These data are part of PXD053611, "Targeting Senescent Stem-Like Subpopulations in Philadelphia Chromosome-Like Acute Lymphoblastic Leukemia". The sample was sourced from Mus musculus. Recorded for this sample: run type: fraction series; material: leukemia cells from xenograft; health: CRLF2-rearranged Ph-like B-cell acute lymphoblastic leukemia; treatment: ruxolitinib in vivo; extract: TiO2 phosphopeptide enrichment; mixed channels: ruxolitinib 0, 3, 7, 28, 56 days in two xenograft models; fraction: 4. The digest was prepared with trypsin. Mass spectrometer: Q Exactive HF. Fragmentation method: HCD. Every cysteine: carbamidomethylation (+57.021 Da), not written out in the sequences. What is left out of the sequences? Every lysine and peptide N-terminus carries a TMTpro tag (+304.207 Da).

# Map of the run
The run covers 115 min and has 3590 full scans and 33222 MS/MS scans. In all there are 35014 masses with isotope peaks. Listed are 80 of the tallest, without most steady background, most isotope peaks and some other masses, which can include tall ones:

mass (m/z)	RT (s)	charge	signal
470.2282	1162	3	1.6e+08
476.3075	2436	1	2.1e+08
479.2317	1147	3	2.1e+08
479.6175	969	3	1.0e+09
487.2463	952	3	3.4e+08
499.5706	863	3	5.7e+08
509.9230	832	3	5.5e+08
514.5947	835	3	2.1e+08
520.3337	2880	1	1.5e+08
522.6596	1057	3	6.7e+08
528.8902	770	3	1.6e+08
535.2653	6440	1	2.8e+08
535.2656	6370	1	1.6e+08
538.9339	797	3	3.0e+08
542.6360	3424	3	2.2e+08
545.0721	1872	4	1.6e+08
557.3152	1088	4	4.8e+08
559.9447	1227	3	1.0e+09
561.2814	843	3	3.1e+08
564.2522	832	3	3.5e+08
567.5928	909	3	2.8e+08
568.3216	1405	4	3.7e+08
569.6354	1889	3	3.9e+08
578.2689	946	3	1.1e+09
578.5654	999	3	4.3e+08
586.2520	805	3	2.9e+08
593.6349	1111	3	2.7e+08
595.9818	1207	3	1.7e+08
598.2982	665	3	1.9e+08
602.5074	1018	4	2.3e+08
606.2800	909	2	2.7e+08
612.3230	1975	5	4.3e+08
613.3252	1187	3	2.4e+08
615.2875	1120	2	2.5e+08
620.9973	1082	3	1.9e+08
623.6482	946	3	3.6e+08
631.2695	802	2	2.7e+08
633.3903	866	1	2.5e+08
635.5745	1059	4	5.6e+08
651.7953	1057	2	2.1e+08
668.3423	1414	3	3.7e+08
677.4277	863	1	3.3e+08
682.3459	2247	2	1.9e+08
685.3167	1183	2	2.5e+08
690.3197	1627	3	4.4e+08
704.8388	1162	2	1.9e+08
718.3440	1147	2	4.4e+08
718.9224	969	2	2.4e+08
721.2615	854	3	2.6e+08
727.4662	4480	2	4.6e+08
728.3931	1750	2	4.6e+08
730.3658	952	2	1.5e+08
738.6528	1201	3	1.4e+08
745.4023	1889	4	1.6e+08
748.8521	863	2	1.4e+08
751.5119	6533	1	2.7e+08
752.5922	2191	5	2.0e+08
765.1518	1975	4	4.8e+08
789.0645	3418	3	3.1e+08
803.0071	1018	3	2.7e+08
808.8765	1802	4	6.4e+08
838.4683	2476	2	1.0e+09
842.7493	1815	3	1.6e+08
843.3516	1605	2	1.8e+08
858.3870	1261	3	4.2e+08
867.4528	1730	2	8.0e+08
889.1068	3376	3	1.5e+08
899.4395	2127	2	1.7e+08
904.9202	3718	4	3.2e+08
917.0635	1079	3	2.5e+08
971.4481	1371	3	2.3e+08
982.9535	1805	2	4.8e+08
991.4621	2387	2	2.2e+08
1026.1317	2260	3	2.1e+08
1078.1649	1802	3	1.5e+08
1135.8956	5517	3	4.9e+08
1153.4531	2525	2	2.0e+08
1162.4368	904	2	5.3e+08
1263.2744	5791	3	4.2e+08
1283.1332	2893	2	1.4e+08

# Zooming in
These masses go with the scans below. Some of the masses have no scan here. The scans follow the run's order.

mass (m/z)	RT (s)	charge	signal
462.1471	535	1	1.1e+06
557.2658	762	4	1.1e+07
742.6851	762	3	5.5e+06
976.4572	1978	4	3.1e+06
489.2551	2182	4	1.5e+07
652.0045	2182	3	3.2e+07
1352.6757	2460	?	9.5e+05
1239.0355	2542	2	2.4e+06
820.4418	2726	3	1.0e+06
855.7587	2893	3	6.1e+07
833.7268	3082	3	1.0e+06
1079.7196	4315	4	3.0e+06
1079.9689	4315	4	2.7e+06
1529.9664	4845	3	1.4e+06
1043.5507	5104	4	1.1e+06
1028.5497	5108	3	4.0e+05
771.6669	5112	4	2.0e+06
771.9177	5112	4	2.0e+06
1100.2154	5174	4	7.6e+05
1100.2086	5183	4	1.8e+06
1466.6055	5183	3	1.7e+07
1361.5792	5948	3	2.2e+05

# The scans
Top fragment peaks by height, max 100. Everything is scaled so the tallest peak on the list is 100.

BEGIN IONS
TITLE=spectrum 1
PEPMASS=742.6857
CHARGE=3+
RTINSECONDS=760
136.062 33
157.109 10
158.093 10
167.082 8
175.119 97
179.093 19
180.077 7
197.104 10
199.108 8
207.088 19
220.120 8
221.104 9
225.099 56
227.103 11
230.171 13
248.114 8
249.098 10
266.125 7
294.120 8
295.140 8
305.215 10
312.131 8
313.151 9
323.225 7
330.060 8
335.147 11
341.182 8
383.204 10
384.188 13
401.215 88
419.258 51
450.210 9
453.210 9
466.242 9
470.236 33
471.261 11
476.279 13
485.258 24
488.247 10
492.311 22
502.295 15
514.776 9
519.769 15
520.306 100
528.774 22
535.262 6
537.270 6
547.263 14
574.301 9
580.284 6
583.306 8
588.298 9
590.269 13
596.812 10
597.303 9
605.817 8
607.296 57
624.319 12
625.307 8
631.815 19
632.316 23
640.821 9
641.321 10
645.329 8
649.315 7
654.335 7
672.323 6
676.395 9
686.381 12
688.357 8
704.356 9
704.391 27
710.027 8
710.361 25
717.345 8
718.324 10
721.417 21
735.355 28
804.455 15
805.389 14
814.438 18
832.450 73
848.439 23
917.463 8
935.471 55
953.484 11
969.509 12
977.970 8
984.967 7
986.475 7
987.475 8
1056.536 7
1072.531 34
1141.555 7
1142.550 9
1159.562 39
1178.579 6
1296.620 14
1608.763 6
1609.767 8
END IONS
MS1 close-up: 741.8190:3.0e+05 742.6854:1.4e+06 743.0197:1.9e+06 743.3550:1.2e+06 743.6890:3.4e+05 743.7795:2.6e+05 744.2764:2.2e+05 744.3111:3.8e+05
First choice: NTPSQHSHSIQHS[+79.9663]PER
Probability: 95%
Fragment annotation: [(175.12, "y1 +R"), (401.22, "y3 +PE"), (419.26, "b1 +N"), (520.31, "b2 +T"), (704.39, "b4 +PS"), (832.45, "b5 +Q"), (969.51, "b6 +H"), (485.26, "b6++"), (1056.54, "b7 +S"), (528.77, "b7++"), (597.30, "b8++ +H"), (640.82, "b9++ +S"), (157.11, "y1-H2O"), (158.09, "y1-NH3"), (383.20, "y3-H2O"), (384.19, "y3-NH3"), (470.24, "y4-H3PO4"), (607.30, "y5-H3PO4"), (735.36, "y6-H3PO4"), (848.44, "y7-H3PO4"), (935.47, "y8-H3PO4"), (1072.53, "y9-H3PO4"), (1159.56, "y10-H3PO4"), (580.28, "y10-H3PO4++"), (1296.62, "y11-H3PO4"), (1608.76, "y14-H3PO4"), (502.30, "b2-H2O"), (686.38, "b4-H2O"), (814.44, "b5-H2O"), (519.77, "b7-H2O++"), (588.30, "b8-H2O++"), (631.82, "b9-H2O++"), (688.36, "b10-H2O++"), (492.31, "a2"), (676.40, "a4"), (804.46, "a5"), (710.03, "prec-H3PO4+++"), (197.10, "int. HS-CO"), (199.11, "int. TP"), (207.09, "int. HS-H2O"), (225.10, "int. HS"), (227.10, "int. PE"), (266.13, "int. QH"), (294.12, "int. SHS-H2O"), (295.14, "int. PSQ-H2O"), (312.13, "int. SHS"), (313.15, "int. PSQ"), (450.21, "int. PSQH"), (466.24, "int. HSIQ"), (305.22, "intact tag"), (632.32, "b9-H2O++ isotope"), (641.32, "b9++ isotope"), (1609.77, "y14-H3PO4 isotope")]

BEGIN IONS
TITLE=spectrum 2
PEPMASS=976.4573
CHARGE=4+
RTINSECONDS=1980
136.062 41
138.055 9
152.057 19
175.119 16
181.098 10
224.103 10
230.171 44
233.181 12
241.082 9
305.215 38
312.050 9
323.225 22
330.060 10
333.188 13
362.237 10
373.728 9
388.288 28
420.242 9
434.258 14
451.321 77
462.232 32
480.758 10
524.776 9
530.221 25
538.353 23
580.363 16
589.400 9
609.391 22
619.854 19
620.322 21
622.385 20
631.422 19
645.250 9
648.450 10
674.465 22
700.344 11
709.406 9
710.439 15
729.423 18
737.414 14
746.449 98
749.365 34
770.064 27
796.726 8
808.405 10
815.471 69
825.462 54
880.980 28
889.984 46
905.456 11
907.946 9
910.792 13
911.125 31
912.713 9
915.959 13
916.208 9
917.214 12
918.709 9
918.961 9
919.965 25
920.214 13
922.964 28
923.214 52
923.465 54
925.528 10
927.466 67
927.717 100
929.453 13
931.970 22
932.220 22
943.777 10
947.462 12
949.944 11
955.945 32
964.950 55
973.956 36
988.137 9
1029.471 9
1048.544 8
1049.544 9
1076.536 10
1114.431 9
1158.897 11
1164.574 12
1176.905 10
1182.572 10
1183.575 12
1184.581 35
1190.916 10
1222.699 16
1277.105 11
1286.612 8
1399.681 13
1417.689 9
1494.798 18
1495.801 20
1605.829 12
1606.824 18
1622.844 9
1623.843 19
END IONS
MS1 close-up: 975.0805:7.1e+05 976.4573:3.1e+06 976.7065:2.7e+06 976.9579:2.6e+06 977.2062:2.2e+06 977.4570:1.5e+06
First choice: GLRDS[+79.9663]PSSSEDREEDEPS[+79.9663]SRPVTSQTASK
Probability: 25%
Could also be: GLRDS[+79.9663]PSSSEDREEDEPSS[+79.9663]RPVTSQTASK [20%]; GLRDS[+79.9663]PSS[+79.9663]SEDREEDEPSSRPVTSQTASK [10%]; GLRDS[+79.9663]PS[+79.9663]SSEDREEDEPSSRPVTSQTASK [10%]
The doubt is over which residue is modified.
Fragment annotation (top candidate): [(451.32, "y1 +K"), (538.35, "y2 +S"), (609.39, "y3 +A"), (710.44, "y4 +T"), (925.53, "y6 +SQ"), (1222.70, "y9 +PVT"), (796.73, "y18+++"), (362.24, "b1 +G"), (631.42, "b3 +LR"), (746.45, "b4 +D"), (373.73, "b4++"), (808.41, "y12-NH3++"), (880.98, "y14-H3PO4++"), (729.42, "b4-NH3"), (815.47, "b5-H3PO4"), (1417.69, "b11-H3PO4"), (973.96, "b15-H3PO4++"), (530.22, "int. EDRE"), (305.22, "intact tag")]

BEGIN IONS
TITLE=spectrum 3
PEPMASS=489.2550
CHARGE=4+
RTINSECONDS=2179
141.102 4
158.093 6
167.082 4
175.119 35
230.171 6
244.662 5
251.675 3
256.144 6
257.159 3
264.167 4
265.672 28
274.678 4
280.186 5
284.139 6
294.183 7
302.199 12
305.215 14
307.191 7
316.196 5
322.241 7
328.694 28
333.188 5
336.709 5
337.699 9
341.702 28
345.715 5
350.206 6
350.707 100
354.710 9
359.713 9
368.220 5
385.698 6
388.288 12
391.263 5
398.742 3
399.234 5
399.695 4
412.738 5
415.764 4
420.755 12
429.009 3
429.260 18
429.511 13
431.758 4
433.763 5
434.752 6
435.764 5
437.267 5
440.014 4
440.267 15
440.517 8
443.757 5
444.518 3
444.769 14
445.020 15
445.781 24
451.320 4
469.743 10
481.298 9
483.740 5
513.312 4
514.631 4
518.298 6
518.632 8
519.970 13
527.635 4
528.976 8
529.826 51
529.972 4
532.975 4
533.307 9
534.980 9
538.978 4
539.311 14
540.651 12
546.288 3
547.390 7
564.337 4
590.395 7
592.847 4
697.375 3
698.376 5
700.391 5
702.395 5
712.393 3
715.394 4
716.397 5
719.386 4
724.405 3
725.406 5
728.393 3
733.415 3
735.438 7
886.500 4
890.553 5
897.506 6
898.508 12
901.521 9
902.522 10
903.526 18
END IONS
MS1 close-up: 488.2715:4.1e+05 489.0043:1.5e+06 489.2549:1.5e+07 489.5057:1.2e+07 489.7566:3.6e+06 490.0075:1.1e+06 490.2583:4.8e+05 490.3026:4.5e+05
First choice: S[+79.9663]RTS[+79.9663]PAPWKR
Probability: 90%
Could also be: SRT[+79.9663]S[+79.9663]PAPWKR [10%]
The doubt is over which residue is modified.
Fragment annotation (top candidate): [(175.12, "y1 +R"), (890.55, "y4 +PWK"), (445.78, "y4++"), (481.30, "y5++ +A"), (529.83, "y6++ +P"), (158.09, "y1-NH3"), (590.40, "y2-NH3"), (437.27, "y4-NH3++"), (564.34, "y7-H3PO4++"), (265.67, "b2-H3PO4++"), (316.20, "b3-H3PO4++"), (399.70, "b4-H3PO4++"), (483.74, "b6-H3PO4++"), (305.22, "intact tag")]

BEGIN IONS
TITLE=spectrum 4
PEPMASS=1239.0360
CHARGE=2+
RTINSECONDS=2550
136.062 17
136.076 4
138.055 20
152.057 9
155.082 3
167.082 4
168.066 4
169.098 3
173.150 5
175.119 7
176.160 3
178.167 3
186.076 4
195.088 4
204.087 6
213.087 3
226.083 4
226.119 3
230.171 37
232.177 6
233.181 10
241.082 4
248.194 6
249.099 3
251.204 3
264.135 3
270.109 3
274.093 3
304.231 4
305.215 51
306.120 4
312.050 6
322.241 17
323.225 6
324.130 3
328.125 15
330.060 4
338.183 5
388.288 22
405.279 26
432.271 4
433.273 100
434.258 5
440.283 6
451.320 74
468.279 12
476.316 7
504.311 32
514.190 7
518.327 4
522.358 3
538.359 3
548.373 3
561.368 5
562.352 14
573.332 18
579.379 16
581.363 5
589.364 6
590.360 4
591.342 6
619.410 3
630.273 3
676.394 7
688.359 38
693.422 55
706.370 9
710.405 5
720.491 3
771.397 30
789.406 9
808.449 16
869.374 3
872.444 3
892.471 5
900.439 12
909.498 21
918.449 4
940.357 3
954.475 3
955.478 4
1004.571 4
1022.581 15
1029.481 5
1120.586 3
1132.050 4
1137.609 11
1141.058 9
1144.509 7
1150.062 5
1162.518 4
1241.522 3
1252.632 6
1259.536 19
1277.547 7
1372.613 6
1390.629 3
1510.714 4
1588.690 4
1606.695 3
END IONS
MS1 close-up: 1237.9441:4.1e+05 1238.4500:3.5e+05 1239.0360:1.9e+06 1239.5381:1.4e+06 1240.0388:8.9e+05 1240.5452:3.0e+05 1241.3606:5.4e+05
First choice: S[+79.9663]DRGSESSDTDDEELRHR picked at isotope +2
Probability: 45%
Could also be: SDRGS[+79.9663]ESSDTDDEELRHR picked at isotope +2 [15%]; SDRGSES[+79.9663]SDTDDEELRHR picked at isotope +2 [5%]
The doubt is over which residue is modified.
Fragment annotation (top candidate): [(175.12, "y1 +R"), (468.28, "y3 +RH"), (581.36, "y4 +L"), (710.41, "y5 +E"), (954.48, "y7 +DE"), (1372.61, "y11"), (1588.69, "y13 +ES"), (305.22, "intact tag"), (955.48, "y7 isotope")]

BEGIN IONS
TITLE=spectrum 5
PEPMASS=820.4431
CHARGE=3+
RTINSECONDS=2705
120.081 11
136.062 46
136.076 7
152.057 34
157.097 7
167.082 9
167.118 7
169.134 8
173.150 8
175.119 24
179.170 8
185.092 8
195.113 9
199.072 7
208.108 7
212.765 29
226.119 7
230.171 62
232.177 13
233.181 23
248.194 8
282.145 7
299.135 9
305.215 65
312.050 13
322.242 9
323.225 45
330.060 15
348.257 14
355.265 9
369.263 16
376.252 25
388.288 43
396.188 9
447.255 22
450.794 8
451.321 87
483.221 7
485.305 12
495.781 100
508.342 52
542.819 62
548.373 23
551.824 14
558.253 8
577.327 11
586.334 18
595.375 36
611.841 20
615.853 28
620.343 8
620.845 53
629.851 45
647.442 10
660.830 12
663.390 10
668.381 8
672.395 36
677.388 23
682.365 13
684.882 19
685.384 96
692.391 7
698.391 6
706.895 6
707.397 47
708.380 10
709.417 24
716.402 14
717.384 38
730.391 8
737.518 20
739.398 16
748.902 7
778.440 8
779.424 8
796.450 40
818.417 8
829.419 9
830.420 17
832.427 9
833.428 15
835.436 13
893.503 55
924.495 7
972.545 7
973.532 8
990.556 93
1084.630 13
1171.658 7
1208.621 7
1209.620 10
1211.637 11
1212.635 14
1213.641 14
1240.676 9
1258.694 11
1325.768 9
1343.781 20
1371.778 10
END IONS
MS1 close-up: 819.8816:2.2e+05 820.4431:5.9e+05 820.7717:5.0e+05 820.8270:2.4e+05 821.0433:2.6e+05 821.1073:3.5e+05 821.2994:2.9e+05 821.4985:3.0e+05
First choice: KYS[+79.9663]DSSLPPSNSGK
Probability: 95%
Fragment annotation: [(451.32, "y1 +K"), (508.34, "y2 +G"), (595.38, "y3 +S"), (709.42, "y4 +N"), (796.45, "y5 +S"), (893.50, "y6 +P"), (447.26, "y6++"), (990.56, "y7 +P"), (495.78, "y7++"), (737.52, "b1 +K"), (369.26, "b1++"), (450.79, "b2++ +Y"), (832.43, "b9++"), (692.39, "y4-NH3"), (778.44, "y5-H2O"), (779.42, "y5-NH3"), (972.55, "y7-H2O"), (973.53, "y7-NH3"), (485.31, "b3-H3PO4++"), (1084.63, "b4-H3PO4"), (542.82, "b4-H3PO4++"), (1171.66, "b5-H3PO4"), (586.33, "b5-H3PO4++"), (1258.69, "b6-H3PO4"), (629.85, "b6-H3PO4++"), (1371.78, "b7-H3PO4"), (282.15, "int. PPS"), (299.14, "int. PSN"), (396.19, "int. PPSN"), (483.22, "int. PPSNS"), (136.08, "imm Y"), (305.22, "intact tag")]

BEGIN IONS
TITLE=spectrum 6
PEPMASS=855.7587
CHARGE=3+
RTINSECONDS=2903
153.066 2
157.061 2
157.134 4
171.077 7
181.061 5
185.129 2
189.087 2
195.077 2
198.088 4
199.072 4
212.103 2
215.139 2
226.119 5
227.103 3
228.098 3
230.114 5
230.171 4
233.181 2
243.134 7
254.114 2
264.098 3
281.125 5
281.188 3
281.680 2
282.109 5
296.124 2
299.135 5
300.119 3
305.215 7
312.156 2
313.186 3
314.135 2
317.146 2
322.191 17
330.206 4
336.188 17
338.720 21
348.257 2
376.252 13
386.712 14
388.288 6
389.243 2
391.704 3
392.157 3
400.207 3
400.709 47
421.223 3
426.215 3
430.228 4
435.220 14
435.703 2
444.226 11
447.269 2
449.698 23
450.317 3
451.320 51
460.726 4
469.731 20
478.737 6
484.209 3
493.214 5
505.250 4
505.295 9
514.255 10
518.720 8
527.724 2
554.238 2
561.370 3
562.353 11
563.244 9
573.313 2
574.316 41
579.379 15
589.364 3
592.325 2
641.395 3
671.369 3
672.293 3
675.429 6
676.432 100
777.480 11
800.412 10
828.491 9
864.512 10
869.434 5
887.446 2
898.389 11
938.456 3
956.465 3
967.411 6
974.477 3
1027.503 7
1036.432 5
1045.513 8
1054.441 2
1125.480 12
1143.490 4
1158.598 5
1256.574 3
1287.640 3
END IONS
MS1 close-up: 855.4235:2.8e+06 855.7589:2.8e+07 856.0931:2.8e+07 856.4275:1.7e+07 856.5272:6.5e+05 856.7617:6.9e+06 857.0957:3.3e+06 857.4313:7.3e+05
First choice: AES[+79.9663]PETSAVESTQSTPQK
Probability: 55%
Could also be: AES[+79.9663]PESTAVESTQSTPQK [45%]
Two adjacent residues could be the other way round.
Fragment annotation (top candidate): [(451.32, "y1 +K"), (579.38, "y2 +Q"), (676.43, "y3 +P"), (338.72, "y3++"), (777.48, "y4 +T"), (389.24, "y4++"), (864.51, "y5 +S"), (376.25, "b1 +A"), (505.30, "b2 +E"), (672.29, "b3 +S[+79.9663]"), (898.39, "b5 +PE"), (1256.57, "b9"), (561.37, "y2-H2O"), (562.35, "y2-NH3"), (281.68, "y2-NH3++"), (330.21, "y3-NH3++"), (574.32, "b3-H3PO4"), (671.37, "b4-H3PO4"), (800.41, "b5-H3PO4"), (1158.60, "b9-H3PO4"), (1287.64, "b10-H3PO4"), (348.26, "a1"), (171.08, "int. TS-H2O"), (189.09, "int. TS"), (212.10, "int. TQ-H2O"), (226.12, "int. PQ"), (227.10, "int. PE"), (230.11, "int. TQ"), (299.14, "int. STQ-H2O"), (317.15, "int. STQ"), (305.22, "intact tag")]

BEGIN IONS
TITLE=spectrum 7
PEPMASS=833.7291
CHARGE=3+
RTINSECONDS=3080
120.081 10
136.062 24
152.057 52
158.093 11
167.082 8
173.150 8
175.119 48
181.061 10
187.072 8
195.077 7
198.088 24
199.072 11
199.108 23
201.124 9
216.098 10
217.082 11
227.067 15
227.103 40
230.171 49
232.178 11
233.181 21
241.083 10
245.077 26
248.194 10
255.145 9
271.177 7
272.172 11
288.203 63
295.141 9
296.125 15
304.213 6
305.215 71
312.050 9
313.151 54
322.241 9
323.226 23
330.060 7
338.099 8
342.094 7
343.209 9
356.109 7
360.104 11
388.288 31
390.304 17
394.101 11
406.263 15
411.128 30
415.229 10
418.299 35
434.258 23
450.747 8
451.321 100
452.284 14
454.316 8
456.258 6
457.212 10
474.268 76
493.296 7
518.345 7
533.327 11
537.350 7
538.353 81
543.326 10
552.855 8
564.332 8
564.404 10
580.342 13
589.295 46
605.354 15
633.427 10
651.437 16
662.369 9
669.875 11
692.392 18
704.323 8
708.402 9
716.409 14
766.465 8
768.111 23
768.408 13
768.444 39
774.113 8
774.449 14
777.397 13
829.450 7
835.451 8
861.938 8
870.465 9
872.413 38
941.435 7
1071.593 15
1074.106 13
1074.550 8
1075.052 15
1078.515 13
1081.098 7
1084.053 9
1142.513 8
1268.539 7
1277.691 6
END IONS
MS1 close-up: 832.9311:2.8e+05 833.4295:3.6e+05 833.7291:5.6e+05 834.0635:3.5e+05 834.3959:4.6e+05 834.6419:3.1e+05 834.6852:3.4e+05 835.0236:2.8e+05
First choice: IGKQS[+79.9663]EES[+79.9663]PADDGELR
Probability: 99%
Fragment annotation: [(175.12, "y1 +R"), (288.20, "y2 +L"), (474.27, "y4 +GE"), (589.30, "y5 +D"), (704.32, "y6 +D"), (872.41, "y8 +PA"), (418.30, "b1 +I"), (454.32, "b3++ +GK"), (518.35, "b4++ +Q"), (158.09, "y1-NH3"), (271.18, "y2-NH3"), (456.26, "y4-H2O"), (941.44, "y9-H3PO4"), (552.86, "b5-H3PO4++"), (390.30, "a1"), (394.10, "int. ES[+79.9663]P"), (305.22, "intact tag")]

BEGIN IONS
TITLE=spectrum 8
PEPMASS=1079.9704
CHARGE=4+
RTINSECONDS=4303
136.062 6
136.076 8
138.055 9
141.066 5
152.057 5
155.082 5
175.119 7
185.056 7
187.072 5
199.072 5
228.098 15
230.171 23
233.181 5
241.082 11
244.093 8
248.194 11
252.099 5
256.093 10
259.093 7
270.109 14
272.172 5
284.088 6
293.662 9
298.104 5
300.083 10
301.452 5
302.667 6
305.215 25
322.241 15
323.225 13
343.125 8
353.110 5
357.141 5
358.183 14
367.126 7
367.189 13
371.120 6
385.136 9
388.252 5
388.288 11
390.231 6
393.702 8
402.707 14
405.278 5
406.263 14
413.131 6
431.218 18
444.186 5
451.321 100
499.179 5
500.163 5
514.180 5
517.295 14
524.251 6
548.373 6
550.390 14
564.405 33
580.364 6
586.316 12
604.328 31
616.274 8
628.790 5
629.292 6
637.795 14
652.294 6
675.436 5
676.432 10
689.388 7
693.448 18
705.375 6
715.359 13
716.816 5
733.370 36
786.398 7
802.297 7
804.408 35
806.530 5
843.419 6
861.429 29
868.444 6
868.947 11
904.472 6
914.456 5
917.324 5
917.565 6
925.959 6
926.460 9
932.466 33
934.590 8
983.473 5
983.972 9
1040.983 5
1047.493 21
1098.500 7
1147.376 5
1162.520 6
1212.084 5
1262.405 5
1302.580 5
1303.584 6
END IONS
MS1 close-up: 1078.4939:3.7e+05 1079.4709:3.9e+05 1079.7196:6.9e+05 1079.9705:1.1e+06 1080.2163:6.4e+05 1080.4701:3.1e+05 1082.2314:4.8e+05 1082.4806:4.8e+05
First choice: M[+15.9949]ES[+79.9663]EAGADDSAEEGDLLDDDDNEDRGDDQLELK picked at isotope +1
Probability: 70%
Could also be: M[+15.9949]ESEAGADDS[+79.9663]AEEGDLLDDDDNEDRGDDQLELK picked at isotope +1 [15%]
The doubt is over which residue is modified.
Fragment annotation (top candidate): [(451.32, "y1 +K"), (564.41, "y2 +L"), (693.45, "y3 +E"), (806.53, "y4 +L"), (934.59, "y5 +Q"), (689.39, "y9++"), (868.44, "y12++ +NED"), (925.96, "y13++ +D"), (983.47, "y14++ +D"), (1040.98, "y15++ +D"), (1098.50, "y16++ +D"), (675.44, "y3-H2O"), (917.57, "y5-NH3"), (517.30, "b2-CH4SO"), (244.09, "int. GAD"), (444.19, "int. DRGD"), (305.22, "intact tag"), (868.95, "y12++ isotope"), (926.46, "y13++ isotope"), (983.97, "y14++ isotope")]

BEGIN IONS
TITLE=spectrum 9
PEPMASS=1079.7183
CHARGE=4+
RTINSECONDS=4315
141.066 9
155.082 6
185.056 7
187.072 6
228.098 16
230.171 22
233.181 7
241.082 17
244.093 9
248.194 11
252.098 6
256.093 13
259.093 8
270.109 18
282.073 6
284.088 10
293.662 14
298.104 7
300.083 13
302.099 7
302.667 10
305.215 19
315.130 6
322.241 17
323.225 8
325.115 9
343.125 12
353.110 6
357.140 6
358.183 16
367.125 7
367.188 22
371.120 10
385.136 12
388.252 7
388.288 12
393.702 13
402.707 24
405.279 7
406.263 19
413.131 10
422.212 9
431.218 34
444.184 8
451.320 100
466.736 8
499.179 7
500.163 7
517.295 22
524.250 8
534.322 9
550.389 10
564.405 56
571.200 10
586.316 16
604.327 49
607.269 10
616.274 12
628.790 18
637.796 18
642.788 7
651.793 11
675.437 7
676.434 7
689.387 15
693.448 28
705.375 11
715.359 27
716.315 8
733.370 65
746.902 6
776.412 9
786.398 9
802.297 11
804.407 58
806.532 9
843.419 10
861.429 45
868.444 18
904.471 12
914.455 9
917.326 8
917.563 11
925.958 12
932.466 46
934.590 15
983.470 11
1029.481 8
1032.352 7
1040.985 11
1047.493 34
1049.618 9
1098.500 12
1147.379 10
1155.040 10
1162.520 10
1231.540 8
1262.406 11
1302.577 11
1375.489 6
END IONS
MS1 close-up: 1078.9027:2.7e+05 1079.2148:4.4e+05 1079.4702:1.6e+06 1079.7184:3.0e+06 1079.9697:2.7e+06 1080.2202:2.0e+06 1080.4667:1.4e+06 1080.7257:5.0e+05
First choice: M[+15.9949]ES[+79.9663]EAGADDSAEEGDLLDDDDNEDRGDDQLELK
Probability: 80%
Could also be: M[+15.9949]ESEAGADDS[+79.9663]AEEGDLLDDDDNEDRGDDQLELK [10%]
The doubt is over which residue is modified.
Fragment annotation (top candidate): [(451.32, "y1 +K"), (564.41, "y2 +L"), (693.45, "y3 +E"), (806.53, "y4 +L"), (934.59, "y5 +Q"), (1049.62, "y6 +D"), (689.39, "y9++ +RGD"), (746.90, "y10++ +D"), (868.44, "y12++ +NE"), (925.96, "y13++ +D"), (983.47, "y14++ +D"), (1040.99, "y15++ +D"), (1098.50, "y16++ +D"), (1155.04, "y17++ +L"), (675.44, "y3-H2O"), (917.56, "y5-NH3"), (517.30, "b2-CH4SO"), (244.09, "int. GAD"), (302.10, "int. ADD"), (315.13, "int. AGAD"), (444.18, "int. DRGD"), (305.22, "intact tag")]

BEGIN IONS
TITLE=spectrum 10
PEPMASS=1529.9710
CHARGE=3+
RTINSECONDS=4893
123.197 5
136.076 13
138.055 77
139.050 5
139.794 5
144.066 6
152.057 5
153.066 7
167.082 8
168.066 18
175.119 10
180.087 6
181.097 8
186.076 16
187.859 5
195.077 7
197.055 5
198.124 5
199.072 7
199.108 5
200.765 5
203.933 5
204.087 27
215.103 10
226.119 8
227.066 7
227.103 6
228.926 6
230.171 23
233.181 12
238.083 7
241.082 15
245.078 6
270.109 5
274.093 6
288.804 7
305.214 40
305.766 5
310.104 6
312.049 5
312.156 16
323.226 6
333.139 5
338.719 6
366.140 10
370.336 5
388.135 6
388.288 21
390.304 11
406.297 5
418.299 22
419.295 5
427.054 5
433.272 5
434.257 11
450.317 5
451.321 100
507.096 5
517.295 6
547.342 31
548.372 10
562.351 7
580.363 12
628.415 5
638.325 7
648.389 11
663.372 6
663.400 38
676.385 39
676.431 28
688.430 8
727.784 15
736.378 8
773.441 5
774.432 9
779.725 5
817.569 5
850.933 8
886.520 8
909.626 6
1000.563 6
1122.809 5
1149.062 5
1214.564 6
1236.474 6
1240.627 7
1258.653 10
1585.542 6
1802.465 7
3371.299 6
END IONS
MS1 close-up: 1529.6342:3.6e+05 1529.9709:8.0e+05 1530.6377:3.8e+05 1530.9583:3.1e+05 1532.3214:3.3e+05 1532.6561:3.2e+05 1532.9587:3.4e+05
First choice: unassigned

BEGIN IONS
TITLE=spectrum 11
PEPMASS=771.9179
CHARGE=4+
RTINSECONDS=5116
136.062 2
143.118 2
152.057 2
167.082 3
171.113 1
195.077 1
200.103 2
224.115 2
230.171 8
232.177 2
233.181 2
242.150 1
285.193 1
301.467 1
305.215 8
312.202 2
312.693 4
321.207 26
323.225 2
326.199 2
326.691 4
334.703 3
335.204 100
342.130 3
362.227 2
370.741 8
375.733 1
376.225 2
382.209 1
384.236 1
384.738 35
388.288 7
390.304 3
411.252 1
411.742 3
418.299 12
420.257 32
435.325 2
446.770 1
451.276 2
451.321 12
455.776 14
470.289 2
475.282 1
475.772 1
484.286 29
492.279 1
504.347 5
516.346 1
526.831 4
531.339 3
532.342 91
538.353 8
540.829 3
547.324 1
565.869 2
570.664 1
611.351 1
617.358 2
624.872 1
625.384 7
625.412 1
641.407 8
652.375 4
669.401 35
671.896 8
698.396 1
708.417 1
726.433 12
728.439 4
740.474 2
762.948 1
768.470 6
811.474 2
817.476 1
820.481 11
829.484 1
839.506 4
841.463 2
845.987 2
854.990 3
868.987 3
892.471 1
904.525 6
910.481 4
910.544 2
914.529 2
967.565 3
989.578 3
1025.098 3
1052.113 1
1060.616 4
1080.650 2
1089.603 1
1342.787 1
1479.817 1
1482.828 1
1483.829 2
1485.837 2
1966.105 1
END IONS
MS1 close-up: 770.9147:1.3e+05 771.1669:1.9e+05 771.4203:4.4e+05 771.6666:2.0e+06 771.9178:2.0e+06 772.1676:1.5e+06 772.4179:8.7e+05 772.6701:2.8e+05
First choice: LNHVAAGLVS[+79.9663]PSLKS[+79.9663]DTSSK picked at isotope +1
Probability: 99%
Fragment annotation: [(451.32, "y1 +K"), (538.35, "y2 +S"), (625.38, "y3 +S"), (726.43, "y4 +T"), (841.46, "y5 +D"), (418.30, "b1 +L"), (532.34, "b2 +N"), (669.40, "b3 +H"), (335.20, "b3++"), (768.47, "b4 +V"), (384.74, "b4++"), (839.51, "b5 +A"), (420.26, "b5++"), (910.54, "b6 +A"), (455.78, "b6++"), (967.57, "b7 +G"), (484.29, "b7++"), (1080.65, "b8 +L"), (540.83, "b8++"), (708.42, "y4-H2O"), (910.48, "y6-H3PO4"), (1342.79, "y7-H3PO4"), (671.90, "y7-H3PO4++"), (728.44, "y8-H3PO4++"), (820.48, "y10-H3PO4++"), (652.38, "b3-NH3"), (326.20, "b3-H2O++"), (326.69, "b3-NH3++"), (375.73, "b4-H2O++"), (376.23, "b4-NH3++"), (411.25, "b5-H2O++"), (411.74, "b5-NH3++"), (446.77, "b6-H2O++"), (475.28, "b7-H2O++"), (475.77, "b7-NH3++"), (624.87, "b10-H3PO4++"), (390.30, "a1"), (504.35, "a2"), (641.41, "a3"), (740.47, "a4"), (143.12, "int. VA-CO"), (171.11, "int. VA"), (200.10, "int. AAG"), (242.15, "int. VAA"), (305.22, "intact tag")]

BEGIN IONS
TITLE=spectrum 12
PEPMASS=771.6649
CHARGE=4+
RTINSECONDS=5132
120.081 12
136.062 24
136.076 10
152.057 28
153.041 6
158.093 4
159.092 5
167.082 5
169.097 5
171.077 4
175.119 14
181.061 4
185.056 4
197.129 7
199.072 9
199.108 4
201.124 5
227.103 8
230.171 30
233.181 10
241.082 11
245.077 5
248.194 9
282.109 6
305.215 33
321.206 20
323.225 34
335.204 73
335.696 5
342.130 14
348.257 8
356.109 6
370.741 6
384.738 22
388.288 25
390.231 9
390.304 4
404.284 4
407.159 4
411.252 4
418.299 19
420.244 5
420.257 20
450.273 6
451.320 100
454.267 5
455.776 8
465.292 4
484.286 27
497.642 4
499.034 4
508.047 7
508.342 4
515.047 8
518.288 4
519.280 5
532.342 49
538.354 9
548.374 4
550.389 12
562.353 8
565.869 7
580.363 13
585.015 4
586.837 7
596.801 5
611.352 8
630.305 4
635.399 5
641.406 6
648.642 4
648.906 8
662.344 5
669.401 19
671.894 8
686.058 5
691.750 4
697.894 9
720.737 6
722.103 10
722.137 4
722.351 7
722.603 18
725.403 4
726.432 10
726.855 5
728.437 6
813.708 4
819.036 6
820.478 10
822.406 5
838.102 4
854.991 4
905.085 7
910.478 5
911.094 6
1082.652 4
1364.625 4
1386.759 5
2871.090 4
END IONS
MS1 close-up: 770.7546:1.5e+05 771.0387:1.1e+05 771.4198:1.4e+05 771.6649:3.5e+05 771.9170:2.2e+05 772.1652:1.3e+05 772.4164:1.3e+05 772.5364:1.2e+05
First choice: LNHVAAGLVS[+79.9663]PSLKS[+79.9663]DTSSK
Probability: 90%
Fragment annotation: [(451.32, "y1 +K"), (538.35, "y2 +S"), (726.43, "y4 +TS"), (418.30, "b1 +L"), (532.34, "b2 +N"), (669.40, "b3 +H"), (335.20, "b3++"), (384.74, "b4++ +V"), (420.26, "b5++ +A"), (455.78, "b6++ +A"), (484.29, "b7++ +G"), (910.48, "y6-H3PO4"), (671.89, "y7-H3PO4++"), (728.44, "y8-H3PO4++"), (820.48, "y10-H3PO4++"), (411.25, "b5-H2O++"), (390.30, "a1"), (641.41, "a3"), (305.22, "intact tag")]

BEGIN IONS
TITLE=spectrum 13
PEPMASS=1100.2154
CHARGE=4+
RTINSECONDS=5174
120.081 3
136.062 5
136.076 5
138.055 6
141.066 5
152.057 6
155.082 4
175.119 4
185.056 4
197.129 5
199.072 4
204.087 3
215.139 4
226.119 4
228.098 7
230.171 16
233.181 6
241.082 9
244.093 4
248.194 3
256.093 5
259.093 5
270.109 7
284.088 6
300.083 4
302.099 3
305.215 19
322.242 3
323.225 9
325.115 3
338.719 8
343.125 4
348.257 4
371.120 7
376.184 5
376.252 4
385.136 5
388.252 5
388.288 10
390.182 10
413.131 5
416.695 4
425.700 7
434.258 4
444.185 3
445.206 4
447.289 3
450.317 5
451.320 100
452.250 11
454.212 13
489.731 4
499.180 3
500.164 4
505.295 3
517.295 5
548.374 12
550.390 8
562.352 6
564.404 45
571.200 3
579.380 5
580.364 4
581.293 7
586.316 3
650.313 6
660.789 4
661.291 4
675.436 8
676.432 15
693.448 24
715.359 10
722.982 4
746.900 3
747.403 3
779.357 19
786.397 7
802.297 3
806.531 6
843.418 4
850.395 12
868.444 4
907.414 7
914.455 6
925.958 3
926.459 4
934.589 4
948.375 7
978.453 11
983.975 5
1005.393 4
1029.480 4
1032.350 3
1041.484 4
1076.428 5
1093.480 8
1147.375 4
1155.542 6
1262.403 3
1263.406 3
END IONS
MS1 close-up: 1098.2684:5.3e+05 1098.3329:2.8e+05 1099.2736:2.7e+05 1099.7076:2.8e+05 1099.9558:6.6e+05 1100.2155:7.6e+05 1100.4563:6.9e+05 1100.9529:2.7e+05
First choice: M[+15.9949]ES[+79.9663]EAGADDS[+79.9663]AEEGDLLDDDDNEDRGDDQLELK picked at isotope +2
Probability: 85%
Fragment annotation: [(451.32, "y1 +K"), (564.40, "y2 +L"), (693.45, "y3 +E"), (806.53, "y4 +L"), (934.59, "y5 +Q"), (746.90, "y10++"), (868.44, "y12++ +NE"), (925.96, "y13++ +D"), (452.25, "b1 +M[+15.9949]"), (581.29, "b2 +E"), (948.38, "b5 +S[+79.9663]EA"), (1005.39, "b6 +G"), (1076.43, "b7 +A"), (675.44, "y3-H2O"), (517.30, "b2-CH4SO"), (650.31, "b3-H3PO4"), (779.36, "b4-H3PO4"), (850.40, "b5-H3PO4"), (907.41, "b6-H3PO4"), (978.45, "b7-H3PO4"), (1093.48, "b8-H3PO4"), (241.08, "int. EE-H2O"), (244.09, "int. NE"), (259.09, "int. EE"), (302.10, "int. ADD"), (444.19, "int. DRGD"), (305.22, "intact tag"), (747.40, "y10++ isotope"), (926.46, "y13++ isotope")]

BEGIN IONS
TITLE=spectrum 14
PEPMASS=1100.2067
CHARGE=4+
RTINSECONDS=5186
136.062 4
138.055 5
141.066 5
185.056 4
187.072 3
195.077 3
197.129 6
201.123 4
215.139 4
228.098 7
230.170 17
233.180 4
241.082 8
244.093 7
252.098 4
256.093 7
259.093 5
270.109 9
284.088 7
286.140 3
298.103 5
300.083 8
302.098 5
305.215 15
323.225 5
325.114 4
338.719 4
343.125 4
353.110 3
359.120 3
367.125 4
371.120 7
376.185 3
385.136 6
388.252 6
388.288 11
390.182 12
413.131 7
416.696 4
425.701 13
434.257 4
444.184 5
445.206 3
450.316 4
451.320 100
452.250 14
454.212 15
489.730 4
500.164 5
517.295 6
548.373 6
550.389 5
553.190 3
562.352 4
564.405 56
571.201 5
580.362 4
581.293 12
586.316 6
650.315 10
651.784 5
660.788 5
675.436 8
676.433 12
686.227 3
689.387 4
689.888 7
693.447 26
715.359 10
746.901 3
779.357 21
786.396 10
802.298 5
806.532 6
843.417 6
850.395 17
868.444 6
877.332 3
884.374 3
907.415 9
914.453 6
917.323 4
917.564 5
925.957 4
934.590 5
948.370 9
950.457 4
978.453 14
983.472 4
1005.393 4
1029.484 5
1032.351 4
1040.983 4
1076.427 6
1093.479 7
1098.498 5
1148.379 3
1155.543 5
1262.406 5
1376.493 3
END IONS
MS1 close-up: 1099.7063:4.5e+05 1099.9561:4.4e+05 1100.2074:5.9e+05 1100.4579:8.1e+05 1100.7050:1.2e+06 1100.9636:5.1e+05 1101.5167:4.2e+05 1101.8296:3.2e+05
First choice: M[+15.9949]ES[+79.9663]EAGADDS[+79.9663]AEEGDLLDDDDNEDRGDDQLELK picked at isotope +2
Probability: 99%
Fragment annotation: [(451.32, "y1 +K"), (564.41, "y2 +L"), (693.45, "y3 +E"), (806.53, "y4 +L"), (934.59, "y5 +Q"), (689.39, "y9++"), (746.90, "y10++ +D"), (868.44, "y12++ +NE"), (925.96, "y13++ +D"), (983.47, "y14++ +D"), (1040.98, "y15++ +D"), (1098.50, "y16++ +D"), (452.25, "b1 +M[+15.9949]"), (581.29, "b2 +E"), (877.33, "b4 +S[+79.9663]E"), (948.37, "b5 +A"), (1005.39, "b6 +G"), (1076.43, "b7 +A"), (675.44, "y3-H2O"), (917.56, "y5-NH3"), (517.30, "b2-CH4SO"), (650.32, "b3-H3PO4"), (779.36, "b4-H3PO4"), (850.40, "b5-H3PO4"), (884.37, "b5-CH4SO"), (907.42, "b6-H3PO4"), (978.45, "b7-H3PO4"), (1093.48, "b8-H3PO4"), (187.07, "int. AD"), (241.08, "int. EE-H2O"), (244.09, "int. NE"), (259.09, "int. EE"), (286.14, "int. GDL"), (302.10, "int. ADD"), (359.12, "int. DNE"), (444.18, "int. DRGD"), (305.22, "intact tag"), (689.89, "y9++ isotope")]

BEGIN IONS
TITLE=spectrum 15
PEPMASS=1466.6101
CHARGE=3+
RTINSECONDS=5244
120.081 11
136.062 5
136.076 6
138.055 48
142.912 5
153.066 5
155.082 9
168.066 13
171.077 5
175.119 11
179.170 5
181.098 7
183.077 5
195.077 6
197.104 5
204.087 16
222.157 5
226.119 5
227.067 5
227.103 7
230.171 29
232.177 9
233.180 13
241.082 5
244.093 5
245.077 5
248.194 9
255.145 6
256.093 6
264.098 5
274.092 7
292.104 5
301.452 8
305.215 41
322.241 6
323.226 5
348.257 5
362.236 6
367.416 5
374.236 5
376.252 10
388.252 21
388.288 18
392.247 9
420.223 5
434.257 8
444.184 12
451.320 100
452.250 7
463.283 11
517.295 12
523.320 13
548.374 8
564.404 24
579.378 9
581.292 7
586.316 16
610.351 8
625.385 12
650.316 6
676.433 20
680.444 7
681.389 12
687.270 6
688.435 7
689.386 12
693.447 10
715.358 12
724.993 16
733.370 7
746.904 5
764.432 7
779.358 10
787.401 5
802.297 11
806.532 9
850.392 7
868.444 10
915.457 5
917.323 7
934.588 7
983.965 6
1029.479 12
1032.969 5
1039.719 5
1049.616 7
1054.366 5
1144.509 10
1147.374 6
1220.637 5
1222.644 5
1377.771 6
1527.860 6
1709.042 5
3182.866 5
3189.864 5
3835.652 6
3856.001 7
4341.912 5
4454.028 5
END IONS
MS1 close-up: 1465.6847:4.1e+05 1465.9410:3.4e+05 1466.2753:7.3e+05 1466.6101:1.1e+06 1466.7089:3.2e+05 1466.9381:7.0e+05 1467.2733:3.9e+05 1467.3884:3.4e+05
First choice: M[+15.9949]ES[+79.9663]EAGADDS[+79.9663]AEEGDLLDDDDNEDRGDDQLELK picked at isotope +2
Probability: 90%
Fragment annotation: [(451.32, "y1 +K"), (564.40, "y2 +L"), (693.45, "y3 +E"), (806.53, "y4 +L"), (934.59, "y5 +Q"), (1049.62, "y6 +D"), (1377.77, "y9 +RGD"), (689.39, "y9++"), (746.90, "y10++ +D"), (868.44, "y12++ +NE"), (452.25, "b1 +M[+15.9949]"), (581.29, "b2 +E"), (517.30, "b2-CH4SO"), (650.32, "b3-H3PO4"), (779.36, "b4-H3PO4"), (850.39, "b5-H3PO4"), (244.09, "int. GAD"), (444.18, "int. DRGD"), (305.22, "intact tag")]

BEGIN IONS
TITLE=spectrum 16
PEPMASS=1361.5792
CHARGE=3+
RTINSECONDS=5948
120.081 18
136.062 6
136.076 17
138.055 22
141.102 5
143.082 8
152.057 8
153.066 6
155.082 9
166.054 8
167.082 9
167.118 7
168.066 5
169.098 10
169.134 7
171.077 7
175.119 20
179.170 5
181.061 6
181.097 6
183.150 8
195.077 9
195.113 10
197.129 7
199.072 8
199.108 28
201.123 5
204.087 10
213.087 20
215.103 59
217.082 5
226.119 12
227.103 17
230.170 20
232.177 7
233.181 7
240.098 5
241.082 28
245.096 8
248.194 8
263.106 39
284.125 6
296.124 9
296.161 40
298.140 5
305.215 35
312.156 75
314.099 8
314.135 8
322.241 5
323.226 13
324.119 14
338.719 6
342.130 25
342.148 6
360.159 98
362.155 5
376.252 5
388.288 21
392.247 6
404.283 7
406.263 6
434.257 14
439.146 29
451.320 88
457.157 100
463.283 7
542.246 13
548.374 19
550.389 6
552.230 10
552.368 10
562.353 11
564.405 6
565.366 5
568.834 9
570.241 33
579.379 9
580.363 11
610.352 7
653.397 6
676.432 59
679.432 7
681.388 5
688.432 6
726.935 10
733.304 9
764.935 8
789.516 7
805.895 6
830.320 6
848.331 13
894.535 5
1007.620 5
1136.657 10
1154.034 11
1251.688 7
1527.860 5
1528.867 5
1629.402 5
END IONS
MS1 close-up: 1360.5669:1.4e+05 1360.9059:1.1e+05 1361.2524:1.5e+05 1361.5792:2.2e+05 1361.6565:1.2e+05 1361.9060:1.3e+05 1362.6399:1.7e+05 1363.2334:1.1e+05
First choice: no confident match

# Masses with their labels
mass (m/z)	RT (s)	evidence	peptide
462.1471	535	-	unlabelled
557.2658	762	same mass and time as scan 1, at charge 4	NTPSQHSHSIQHS[+79.9663]PER
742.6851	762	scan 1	NTPSQHSHSIQHS[+79.9663]PER
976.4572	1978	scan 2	GLRDS[+79.9663]PSSSEDREEDEPS[+79.9663]SRPVTSQTASK (only a guess)
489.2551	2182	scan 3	S[+79.9663]RTS[+79.9663]PAPWKR (site uncertain)
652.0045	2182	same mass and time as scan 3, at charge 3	S[+79.9663]RTS[+79.9663]PAPWKR (site uncertain)
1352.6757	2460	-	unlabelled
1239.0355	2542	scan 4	S[+79.9663]DRGSESSDTDDEELRHR picked at isotope +2 (only a guess)
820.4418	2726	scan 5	KYS[+79.9663]DSSLPPSNSGK
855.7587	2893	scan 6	AES[+79.9663]PETSAVESTQSTPQK (uncertain)
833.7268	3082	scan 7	IGKQS[+79.9663]EES[+79.9663]PADDGELR
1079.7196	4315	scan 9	M[+15.9949]ES[+79.9663]EAGADDSAEEGDLLDDDDNEDRGDDQLELK (site uncertain)
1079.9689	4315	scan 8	M[+15.9949]ES[+79.9663]EAGADDSAEEGDLLDDDDNEDRGDDQLELK picked at isotope +1 (site uncertain)
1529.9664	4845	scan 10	unlabelled
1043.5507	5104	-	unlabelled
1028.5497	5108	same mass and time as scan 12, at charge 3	LNHVAAGLVS[+79.9663]PSLKS[+79.9663]DTSSK
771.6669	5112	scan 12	LNHVAAGLVS[+79.9663]PSLKS[+79.9663]DTSSK
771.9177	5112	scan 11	LNHVAAGLVS[+79.9663]PSLKS[+79.9663]DTSSK picked at isotope +1
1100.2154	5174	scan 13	M[+15.9949]ES[+79.9663]EAGADDS[+79.9663]AEEGDLLDDDDNEDRGDDQLELK picked at isotope +2
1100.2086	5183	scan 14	M[+15.9949]ES[+79.9663]EAGADDS[+79.9663]AEEGDLLDDDDNEDRGDDQLELK picked at isotope +2
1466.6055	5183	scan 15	M[+15.9949]ES[+79.9663]EAGADDS[+79.9663]AEEGDLLDDDDNEDRGDDQLELK picked at isotope +2
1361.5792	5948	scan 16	unlabelled